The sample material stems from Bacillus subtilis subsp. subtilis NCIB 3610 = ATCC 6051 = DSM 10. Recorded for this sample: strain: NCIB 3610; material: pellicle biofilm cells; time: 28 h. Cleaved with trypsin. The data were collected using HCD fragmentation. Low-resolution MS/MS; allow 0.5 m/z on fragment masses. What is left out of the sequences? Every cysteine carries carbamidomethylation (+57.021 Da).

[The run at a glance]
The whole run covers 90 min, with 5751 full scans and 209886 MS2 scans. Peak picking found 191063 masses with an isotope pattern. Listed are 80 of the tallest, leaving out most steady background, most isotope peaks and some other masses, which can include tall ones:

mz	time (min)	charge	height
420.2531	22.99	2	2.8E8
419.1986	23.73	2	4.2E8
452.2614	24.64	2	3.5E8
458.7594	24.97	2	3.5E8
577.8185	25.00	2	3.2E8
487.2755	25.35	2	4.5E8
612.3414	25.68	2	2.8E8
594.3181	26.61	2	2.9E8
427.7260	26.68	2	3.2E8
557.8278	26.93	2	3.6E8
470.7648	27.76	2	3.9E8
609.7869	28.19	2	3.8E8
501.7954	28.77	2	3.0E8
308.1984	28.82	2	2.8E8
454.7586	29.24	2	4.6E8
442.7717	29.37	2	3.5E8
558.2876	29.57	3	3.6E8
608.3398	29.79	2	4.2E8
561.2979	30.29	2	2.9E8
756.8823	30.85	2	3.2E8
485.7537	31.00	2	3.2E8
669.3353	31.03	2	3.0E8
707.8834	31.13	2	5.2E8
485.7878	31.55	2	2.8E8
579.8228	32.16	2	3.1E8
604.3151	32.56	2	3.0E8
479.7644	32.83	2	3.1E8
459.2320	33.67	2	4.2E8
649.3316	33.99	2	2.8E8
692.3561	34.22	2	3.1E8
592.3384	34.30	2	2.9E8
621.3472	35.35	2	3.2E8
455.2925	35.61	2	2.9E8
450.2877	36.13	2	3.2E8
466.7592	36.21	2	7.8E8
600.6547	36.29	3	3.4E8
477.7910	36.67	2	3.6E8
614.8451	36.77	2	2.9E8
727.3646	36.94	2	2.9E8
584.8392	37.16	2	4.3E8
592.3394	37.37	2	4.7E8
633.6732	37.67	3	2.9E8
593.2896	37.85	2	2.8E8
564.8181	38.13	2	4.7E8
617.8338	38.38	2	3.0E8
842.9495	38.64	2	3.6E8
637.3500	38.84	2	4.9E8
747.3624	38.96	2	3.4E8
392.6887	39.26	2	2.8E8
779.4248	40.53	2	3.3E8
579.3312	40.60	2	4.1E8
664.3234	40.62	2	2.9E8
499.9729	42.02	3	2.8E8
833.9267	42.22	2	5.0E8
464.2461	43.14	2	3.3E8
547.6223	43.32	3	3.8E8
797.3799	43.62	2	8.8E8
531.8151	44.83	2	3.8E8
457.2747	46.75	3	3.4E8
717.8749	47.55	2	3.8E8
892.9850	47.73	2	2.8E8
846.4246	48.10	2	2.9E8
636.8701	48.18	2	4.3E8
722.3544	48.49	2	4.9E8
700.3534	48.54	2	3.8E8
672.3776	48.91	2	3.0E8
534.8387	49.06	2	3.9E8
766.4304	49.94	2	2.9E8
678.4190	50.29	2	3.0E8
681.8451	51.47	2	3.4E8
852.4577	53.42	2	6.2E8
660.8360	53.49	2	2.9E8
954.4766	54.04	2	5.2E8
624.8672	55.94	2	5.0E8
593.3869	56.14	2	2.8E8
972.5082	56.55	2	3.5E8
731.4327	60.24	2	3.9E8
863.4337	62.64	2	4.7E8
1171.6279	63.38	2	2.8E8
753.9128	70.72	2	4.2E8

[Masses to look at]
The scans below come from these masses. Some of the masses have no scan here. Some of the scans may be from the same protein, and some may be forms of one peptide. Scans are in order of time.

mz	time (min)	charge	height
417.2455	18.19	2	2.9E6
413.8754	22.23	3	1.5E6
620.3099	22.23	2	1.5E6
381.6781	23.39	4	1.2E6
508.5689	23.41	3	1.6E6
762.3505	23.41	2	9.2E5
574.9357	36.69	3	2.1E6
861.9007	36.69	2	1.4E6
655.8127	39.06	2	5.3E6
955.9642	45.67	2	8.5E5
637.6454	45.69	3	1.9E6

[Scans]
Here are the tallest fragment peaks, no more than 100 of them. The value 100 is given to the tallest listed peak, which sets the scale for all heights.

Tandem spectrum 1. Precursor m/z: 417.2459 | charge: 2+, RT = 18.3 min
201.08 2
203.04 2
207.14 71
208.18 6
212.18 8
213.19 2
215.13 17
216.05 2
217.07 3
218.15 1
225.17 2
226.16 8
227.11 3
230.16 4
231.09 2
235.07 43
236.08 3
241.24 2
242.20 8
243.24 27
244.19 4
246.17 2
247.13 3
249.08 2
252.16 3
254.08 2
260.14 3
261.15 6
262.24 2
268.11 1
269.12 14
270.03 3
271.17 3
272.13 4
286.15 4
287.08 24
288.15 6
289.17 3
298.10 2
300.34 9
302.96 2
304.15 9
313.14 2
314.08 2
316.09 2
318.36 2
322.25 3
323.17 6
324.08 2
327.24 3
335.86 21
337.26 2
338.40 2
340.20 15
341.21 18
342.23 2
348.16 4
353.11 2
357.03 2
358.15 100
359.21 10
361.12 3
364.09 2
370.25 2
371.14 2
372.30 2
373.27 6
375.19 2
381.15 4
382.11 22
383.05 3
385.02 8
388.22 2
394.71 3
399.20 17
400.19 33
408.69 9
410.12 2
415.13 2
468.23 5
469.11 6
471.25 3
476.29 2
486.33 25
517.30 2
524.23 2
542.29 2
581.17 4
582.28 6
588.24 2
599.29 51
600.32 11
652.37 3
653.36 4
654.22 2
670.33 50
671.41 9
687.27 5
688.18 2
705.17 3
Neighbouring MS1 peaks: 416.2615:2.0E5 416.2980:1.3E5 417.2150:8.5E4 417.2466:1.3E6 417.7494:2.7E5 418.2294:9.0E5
Fragment assignments:
261.15 y2 +NK
358.15 y3 +P
486.33 y4 +K
599.29 y5 +L
300.34 y5++
670.33 y6 +A
335.86 y6++
235.07 b2 +YA
348.16 b3 +L
287.08 b5++ +KP
687.27 b6 +N
340.20 y3-H2O
341.21 y3-NH3
582.28 y5-NH3
653.36 y6-NH3
217.07 b2-H2O
207.14 a2
359.21 y3 M+1
600.32 y5 M+1
654.22 y6-NH3 M+1
671.41 y6 M+1
688.18 b6 M+1
Candidate sequences:
1. YALKPNK, high
Source protein: Uncharacterized protein YjcM (yjcM, O31635)

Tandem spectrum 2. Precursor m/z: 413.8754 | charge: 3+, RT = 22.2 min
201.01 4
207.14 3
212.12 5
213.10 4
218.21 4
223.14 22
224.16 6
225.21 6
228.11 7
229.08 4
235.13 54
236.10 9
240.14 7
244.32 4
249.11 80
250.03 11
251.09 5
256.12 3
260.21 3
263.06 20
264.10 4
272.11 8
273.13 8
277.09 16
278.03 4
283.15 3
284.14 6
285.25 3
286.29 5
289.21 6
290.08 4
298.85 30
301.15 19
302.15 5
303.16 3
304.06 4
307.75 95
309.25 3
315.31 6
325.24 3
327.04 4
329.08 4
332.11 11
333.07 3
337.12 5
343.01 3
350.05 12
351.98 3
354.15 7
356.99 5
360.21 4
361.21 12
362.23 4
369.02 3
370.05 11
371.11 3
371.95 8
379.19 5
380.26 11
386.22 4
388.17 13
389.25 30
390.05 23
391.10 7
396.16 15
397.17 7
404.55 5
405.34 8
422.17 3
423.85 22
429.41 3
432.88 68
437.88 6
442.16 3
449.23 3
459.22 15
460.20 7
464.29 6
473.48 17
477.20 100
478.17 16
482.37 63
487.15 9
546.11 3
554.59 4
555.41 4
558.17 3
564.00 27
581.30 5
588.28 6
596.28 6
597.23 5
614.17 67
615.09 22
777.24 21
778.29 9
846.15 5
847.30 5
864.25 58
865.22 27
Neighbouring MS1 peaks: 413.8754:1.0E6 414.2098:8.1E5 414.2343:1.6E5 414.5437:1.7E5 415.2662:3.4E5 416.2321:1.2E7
Fragment assignments:
477.20 y4
614.17 y5 +H
307.75 y5++
777.24 y6 +Y
389.25 y6++
864.25 y7 +S
432.88 y7++
482.37 y8++ +V
564.00 y9++ +Y
277.09 b2 +LY
380.26 y6-H2O++
249.11 a2
478.17 y4 M+1
615.09 y5 M+1
778.29 y6 M+1
865.22 y7 M+1
Candidate sequences:
1. LYVSYHSTNR, very high
Source protein: Uncharacterized protein YjcM (yjcM, O31635)

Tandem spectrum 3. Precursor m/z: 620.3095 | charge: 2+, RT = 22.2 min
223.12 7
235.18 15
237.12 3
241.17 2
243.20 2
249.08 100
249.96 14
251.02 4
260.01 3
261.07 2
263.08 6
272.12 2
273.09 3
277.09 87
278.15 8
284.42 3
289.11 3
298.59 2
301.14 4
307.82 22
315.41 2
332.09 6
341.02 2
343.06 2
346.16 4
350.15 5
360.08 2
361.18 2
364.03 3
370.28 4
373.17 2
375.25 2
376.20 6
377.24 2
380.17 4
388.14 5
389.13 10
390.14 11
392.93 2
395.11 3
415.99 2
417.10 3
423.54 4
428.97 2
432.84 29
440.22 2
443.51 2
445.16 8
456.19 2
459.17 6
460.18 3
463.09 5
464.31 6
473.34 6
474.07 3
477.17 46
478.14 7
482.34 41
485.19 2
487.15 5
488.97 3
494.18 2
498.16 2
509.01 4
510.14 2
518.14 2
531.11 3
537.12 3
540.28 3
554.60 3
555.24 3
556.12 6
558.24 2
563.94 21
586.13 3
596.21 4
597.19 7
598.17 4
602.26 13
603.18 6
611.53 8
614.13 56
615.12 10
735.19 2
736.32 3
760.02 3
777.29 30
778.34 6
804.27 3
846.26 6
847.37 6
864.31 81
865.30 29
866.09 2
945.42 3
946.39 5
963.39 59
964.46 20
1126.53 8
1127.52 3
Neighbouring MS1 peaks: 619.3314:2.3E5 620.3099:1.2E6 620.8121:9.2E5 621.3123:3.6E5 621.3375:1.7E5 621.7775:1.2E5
The same neutral mass as scan 2, at another charge and at about the same time. Recurring here: scan 2's y5, y5++, y6, y6++, y7, y7++, y8++ and y9++.
Fragment assignments:
289.11 y2 +NR
390.14 y3 +T
477.17 y4 +S
614.13 y5 +H
307.82 y5++
777.29 y6 +Y
389.13 y6++
864.31 y7 +S
432.84 y7++
963.39 y8 +V
482.34 y8++
1126.53 y9 +Y
563.94 y9++
277.09 b2 +LY
376.20 b3 +V
272.12 y2-NH3
459.17 y4-H2O
596.21 y5-H2O
597.19 y5-NH3
945.42 y8-H2O
946.39 y8-NH3
445.16 b4-H2O
249.08 a2
611.53 parent-H2O++
478.14 y4 M+1
615.12 y5 M+1
778.34 y6 M+1
865.30 y7 M+1
964.46 y8 M+1
1127.52 y9 M+1
Candidate sequences:
1. LYVSYHSTNR, very high
Source protein: Uncharacterized protein YjcM (yjcM, O31635)

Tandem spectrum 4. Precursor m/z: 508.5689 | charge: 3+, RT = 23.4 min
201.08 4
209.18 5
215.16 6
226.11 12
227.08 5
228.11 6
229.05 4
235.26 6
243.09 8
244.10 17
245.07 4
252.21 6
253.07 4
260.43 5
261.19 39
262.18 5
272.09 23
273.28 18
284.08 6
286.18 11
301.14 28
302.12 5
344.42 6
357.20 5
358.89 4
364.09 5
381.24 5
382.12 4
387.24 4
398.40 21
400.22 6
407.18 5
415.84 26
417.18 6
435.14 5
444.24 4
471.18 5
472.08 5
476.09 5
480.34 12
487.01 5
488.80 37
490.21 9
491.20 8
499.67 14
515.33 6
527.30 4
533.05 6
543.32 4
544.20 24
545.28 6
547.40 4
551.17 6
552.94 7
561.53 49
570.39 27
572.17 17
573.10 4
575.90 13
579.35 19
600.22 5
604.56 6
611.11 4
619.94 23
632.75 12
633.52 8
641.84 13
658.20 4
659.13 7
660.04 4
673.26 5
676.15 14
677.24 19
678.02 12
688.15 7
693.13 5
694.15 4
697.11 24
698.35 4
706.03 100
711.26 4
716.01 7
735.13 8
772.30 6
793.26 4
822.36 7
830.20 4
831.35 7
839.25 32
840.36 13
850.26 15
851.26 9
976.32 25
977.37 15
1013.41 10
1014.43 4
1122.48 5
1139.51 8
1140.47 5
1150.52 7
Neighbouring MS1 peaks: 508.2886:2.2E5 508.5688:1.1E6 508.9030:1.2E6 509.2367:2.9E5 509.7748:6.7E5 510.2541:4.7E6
Fragment assignments:
261.19 y2 +NK
398.40 y3 +H
676.15 y5 +DY
839.25 y6 +Y
976.32 y7 +H
488.80 y7++
1139.51 y8 +Y
570.39 y8++
619.94 y9++ +V
677.24 y10++ +D
706.03 y11++ +G
286.18 b3 +LGD
632.75 b10++
244.10 y2-NH3
544.20 y4-NH3
561.53 y4 or y8-H2O++
545.28 y4-NH3 M+1
840.36 y6 M+1
977.37 y7 M+1
1140.47 y8 M+1
Candidate sequences:
1. LGDVYHYDYHNK, very high
Source protein: Uncharacterized protein YjcM (yjcM, O31635)

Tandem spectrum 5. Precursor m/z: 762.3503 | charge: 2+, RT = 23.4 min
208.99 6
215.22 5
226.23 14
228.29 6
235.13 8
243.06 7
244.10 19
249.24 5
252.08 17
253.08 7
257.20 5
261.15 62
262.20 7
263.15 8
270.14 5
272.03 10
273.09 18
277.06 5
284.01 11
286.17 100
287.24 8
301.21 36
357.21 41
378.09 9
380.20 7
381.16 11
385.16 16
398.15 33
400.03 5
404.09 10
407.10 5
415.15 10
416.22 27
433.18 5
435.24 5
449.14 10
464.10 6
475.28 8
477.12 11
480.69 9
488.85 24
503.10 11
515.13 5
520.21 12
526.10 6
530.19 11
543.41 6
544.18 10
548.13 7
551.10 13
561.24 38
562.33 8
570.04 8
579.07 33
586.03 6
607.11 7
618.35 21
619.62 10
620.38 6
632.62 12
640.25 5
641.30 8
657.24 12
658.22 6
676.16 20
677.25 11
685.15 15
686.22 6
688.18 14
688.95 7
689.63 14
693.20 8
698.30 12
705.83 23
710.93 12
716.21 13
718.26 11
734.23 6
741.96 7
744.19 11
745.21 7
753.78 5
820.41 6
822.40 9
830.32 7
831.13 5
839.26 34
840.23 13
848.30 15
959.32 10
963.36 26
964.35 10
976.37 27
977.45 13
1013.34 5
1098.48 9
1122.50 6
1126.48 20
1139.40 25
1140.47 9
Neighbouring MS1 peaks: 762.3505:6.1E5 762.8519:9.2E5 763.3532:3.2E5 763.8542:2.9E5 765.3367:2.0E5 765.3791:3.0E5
Same neutral mass as scan 4, at another charge and at about the same time. Shared peaks include scan 4's y2, y3, y5, y6, y7, y7++, y8 and y11++.
Fragment assignments:
261.15 y2 +NK
398.15 y3 +H
561.24 y4 +Y
676.16 y5 +D
839.26 y6 +Y
976.37 y7 +H
488.85 y7++
1139.40 y8 +Y
705.83 y11++ +GDV
286.17 b3 +LGD
385.16 b4 +V
548.13 b5 +Y
685.15 b6 +H
848.30 b7 +Y
963.36 b8 +D
1126.48 b9 +Y
243.06 y2-H2O
244.10 y2-NH3
380.20 y3-H2O
381.16 y3-NH3
544.18 y4-NH3
959.32 y7-NH3
1122.50 y8-NH3
530.19 b5-H2O
830.32 b7-H2O
357.21 a4
520.21 a5
657.24 a6
562.33 y4 M+1
686.22 b6 M+1
831.13 b7-H2O M+1
840.23 y6 M+1
964.35 b8 M+1
977.45 y7 M+1
1140.47 y8 M+1
Candidate sequences:
1. LGDVYHYDYHNK, very high
Source protein: Uncharacterized protein YjcM (yjcM, O31635)

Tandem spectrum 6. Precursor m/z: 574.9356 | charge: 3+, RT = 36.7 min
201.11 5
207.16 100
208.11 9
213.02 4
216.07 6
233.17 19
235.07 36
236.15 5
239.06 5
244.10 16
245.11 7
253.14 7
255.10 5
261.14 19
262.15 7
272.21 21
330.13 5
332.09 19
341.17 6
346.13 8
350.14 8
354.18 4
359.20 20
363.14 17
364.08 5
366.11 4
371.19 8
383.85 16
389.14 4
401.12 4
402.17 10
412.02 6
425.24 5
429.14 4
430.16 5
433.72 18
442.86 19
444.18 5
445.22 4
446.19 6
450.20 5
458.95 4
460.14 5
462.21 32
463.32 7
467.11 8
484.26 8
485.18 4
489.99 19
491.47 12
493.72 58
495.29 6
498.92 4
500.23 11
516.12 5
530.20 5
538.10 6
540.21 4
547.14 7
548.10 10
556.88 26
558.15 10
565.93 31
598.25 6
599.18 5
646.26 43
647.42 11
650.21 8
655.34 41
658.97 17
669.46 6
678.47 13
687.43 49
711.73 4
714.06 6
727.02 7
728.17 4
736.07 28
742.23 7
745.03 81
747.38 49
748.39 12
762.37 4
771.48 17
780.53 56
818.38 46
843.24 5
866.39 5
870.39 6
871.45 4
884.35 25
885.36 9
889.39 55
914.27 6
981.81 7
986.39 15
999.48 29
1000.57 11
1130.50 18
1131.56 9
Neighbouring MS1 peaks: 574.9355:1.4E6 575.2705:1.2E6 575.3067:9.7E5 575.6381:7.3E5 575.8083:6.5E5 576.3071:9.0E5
Fragment assignments:
363.14 y3 +TSR
462.21 y4 +V
646.26 y6 +AI
747.38 y7 +T
884.35 y8 +H
442.86 y8++
999.48 y9 +D
500.23 y9++
1130.50 y10 +M
565.93 y10++
658.97 y11++ +W
687.43 y12++ +G
745.03 y13++ +D
780.53 y14++ +A
235.07 b2 +YA
350.14 b3 +D
244.10 y2-H2O
346.13 y3-NH3
444.18 y4-H2O
556.88 y10-H2O++
678.47 y12-H2O++
771.48 y14-H2O++
332.09 b3-H2O
389.14 b4-H2O
207.16 a2
433.72 y8-H2O++ or y11-H2O+++
364.08 y3 M+1
463.32 y4 M+1
647.42 y6 M+1
748.39 y7 M+1
885.36 y8 M+1
1000.57 y9 M+1
1131.56 y10 M+1
Candidate sequences:
1. YADGWMDHTAIVTSR, very high
Source protein: Uncharacterized protein YjcM (yjcM, O31635)

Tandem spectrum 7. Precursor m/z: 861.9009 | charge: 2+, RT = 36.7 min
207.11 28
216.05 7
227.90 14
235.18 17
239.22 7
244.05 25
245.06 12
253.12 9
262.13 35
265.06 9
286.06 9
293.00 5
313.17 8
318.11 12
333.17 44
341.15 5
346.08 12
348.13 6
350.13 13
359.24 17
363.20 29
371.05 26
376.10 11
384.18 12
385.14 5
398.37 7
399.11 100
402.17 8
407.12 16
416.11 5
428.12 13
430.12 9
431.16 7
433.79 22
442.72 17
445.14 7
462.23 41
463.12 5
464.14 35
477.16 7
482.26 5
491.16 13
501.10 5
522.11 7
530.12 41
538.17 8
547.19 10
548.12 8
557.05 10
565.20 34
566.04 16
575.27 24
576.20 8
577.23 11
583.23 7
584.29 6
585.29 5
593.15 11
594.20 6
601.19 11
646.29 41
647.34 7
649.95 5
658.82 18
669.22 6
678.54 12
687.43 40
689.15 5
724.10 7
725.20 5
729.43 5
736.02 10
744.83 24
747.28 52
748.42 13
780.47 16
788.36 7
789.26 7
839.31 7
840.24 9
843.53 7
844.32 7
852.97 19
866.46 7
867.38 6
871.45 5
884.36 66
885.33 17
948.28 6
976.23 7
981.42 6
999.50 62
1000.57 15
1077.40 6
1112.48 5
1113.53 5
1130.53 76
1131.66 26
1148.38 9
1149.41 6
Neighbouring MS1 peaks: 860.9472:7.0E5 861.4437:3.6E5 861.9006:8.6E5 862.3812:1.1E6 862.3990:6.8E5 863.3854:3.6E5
Same neutral mass as scan 6, in a different charge state and at about the same time. The peaks in common include scan 6's y8, y8++, y9, y10, y11++, y12++, y13++ and y14++.
Fragment assignments:
262.13 y2 +SR
363.20 y3 +T
462.23 y4 +V
646.29 y6 +AI
747.28 y7 +T
884.36 y8 +H
442.72 y8++
999.50 y9 +D
1130.53 y10 +M
658.82 y11++ +W
687.43 y12++ +G
744.83 y13++ +D
780.47 y14++ +A
235.18 b2 +YA
350.13 b3 +D
407.12 b4 +G
593.15 b5 +W
724.10 b6 +M
839.31 b7 +D
976.23 b8 +H
1077.40 b9 +T
1148.38 b10 +A
445.14 y4-NH3
729.43 y7-H2O
866.46 y8-H2O
981.42 y9-H2O
1112.48 y10-H2O
207.11 a2
565.20 a5
575.27 y5 or b5-H2O
852.97 parent-H2O++
463.12 y4 M+1
647.34 y6 M+1
748.42 y7 M+1
885.33 y8 M+1
1000.57 y9 M+1
1131.66 y10 M+1
1149.41 b10 M+1
Candidate sequences:
1. YADGWMDHTAIVTSR, very high
Source protein: Uncharacterized protein YjcM (yjcM, O31635)

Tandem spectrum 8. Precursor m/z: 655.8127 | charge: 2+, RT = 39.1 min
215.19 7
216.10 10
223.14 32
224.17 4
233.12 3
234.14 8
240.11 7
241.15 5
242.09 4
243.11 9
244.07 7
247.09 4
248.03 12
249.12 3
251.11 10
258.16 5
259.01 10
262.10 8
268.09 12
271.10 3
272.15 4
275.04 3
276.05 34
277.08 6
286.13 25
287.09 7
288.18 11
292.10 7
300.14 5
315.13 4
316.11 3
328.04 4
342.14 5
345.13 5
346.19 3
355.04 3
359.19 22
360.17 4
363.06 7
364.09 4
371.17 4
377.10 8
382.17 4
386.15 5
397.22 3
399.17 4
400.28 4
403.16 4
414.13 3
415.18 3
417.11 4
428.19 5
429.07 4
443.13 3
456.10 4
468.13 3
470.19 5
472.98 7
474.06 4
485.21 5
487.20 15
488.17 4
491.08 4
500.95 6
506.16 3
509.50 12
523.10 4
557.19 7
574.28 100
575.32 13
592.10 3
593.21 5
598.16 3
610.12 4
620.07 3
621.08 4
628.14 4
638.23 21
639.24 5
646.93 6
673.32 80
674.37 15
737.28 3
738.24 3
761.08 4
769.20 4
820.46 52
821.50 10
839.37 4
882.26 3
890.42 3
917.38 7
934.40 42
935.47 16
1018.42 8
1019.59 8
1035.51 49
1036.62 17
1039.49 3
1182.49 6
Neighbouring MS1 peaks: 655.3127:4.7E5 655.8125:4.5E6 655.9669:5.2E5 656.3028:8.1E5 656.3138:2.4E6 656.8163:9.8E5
Fragment assignments:
288.18 y2 +LR
359.19 y3 +A
487.20 y4 +Q
574.28 y5 +S
673.32 y6 +V
820.46 y7 +F
934.40 y8 +N
1035.51 y9 +T
276.05 b2 +DC
377.10 b3 +T
491.08 b4 +N
638.23 b5 +F
737.28 b6 +V
271.10 y2-NH3
342.14 y3-NH3
470.19 y4-NH3
1018.42 y9-NH3
259.01 b2-NH3
620.07 b5-H2O
248.03 a2
360.17 y3 M+1
488.17 y4 M+1
575.32 y5 M+1
639.24 b5 M+1
674.37 y6 M+1
821.50 y7 M+1
935.47 y8 M+1
1036.62 y9 M+1
Candidate sequences:
1. DCTNFVSQALR, very high
Source protein: Uncharacterized protein YjcM (yjcM, O31635)

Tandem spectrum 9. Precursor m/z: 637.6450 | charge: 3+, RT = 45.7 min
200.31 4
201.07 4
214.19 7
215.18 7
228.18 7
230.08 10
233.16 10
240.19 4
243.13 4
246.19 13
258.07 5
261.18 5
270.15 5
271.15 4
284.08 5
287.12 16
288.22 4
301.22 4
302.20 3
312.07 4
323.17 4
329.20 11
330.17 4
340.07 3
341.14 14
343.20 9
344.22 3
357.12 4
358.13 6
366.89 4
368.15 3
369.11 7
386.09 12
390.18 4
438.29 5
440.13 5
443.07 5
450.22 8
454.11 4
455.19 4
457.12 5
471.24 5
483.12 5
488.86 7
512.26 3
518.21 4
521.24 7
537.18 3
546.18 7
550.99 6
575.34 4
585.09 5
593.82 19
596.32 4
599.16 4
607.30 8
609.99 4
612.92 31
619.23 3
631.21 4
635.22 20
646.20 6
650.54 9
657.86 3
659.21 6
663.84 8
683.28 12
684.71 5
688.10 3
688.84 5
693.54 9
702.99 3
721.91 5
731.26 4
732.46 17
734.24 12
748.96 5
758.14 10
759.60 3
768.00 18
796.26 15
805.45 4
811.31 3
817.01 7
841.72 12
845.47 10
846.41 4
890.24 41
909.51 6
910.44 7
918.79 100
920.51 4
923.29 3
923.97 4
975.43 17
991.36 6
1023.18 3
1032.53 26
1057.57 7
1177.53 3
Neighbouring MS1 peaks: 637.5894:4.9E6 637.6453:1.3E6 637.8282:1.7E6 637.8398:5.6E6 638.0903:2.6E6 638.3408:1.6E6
Fragment assignments:
450.22 y4
521.24 y5 +A
635.22 y6 +N
805.45 b6
1177.53 b9 +DAW
734.24 y7 or y13++
Candidate sequences:
1. EWKPYTDAWVNAGAFR, high
Source protein: Uncharacterized protein YjcM (yjcM, O31635)

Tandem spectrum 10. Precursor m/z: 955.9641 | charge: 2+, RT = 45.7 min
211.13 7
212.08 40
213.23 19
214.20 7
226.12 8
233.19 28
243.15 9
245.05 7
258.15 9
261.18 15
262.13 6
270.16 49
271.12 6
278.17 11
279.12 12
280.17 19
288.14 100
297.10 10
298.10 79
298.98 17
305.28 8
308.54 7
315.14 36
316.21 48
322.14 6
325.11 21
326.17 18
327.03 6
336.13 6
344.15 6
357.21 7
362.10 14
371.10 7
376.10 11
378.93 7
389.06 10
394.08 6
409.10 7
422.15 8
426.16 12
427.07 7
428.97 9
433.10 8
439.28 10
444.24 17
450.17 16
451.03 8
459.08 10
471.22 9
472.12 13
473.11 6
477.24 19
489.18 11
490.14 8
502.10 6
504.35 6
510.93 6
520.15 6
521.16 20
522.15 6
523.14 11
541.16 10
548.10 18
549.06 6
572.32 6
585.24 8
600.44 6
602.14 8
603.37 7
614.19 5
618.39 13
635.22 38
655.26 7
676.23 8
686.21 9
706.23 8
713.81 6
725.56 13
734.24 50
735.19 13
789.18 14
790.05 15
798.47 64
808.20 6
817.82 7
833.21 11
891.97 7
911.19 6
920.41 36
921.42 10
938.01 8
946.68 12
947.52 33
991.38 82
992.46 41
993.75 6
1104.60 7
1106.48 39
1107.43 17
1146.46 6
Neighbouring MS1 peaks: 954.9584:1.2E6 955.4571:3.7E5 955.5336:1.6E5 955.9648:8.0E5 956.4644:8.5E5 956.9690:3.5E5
Same neutral mass as scan 9, at another charge and at about the same time. Recurring here: that scan's y4, y5 and y6.
Fragment assignments:
322.14 y2 +FR
450.17 y4 +GA
521.16 y5 +A
635.22 y6 +N
734.24 y7 +V
1106.48 y10 +DAW
798.47 y14++
316.21 b2 +EW
444.24 b3 +K
541.16 b4 +P
376.10 y3-NH3
433.10 y4-NH3
298.10 b2-H2O
426.16 b3-H2O
523.14 b4-H2O
686.21 b5-H2O
288.14 a2
676.23 a5
920.41 y8 or b7
991.38 y9 or b8
522.15 y5 M+1
735.19 y7 M+1
1107.43 y10 M+1
Candidate sequences:
1. EWKPYTDAWVNAGAFR, very high
Source protein: Uncharacterized protein YjcM (yjcM, O31635)

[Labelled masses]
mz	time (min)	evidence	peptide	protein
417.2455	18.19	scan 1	YALKPNK	yjcM
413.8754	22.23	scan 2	LYVSYHSTNR	yjcM
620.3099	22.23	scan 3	LYVSYHSTNR	yjcM
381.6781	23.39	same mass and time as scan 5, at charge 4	LGDVYHYDYHNK	yjcM
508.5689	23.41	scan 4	LGDVYHYDYHNK	yjcM
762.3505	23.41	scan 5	LGDVYHYDYHNK	yjcM
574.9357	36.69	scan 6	YADGWMDHTAIVTSR	yjcM
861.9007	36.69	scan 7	YADGWMDHTAIVTSR	yjcM
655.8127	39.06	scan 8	DCTNFVSQALR	yjcM
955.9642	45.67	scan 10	EWKPYTDAWVNAGAFR	yjcM
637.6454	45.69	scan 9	EWKPYTDAWVNAGAFR	yjcM

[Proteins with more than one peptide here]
- Scans 1, 2, 3, 4, 5, 6, 7, 8, 9 and 10: 6 peptides of Uncharacterized protein YjcM (yjcM, O31635). These scans cover residues 270-276, 285-295, 304-319, 342-353, 358-372 and 377-386 of its 409 residues.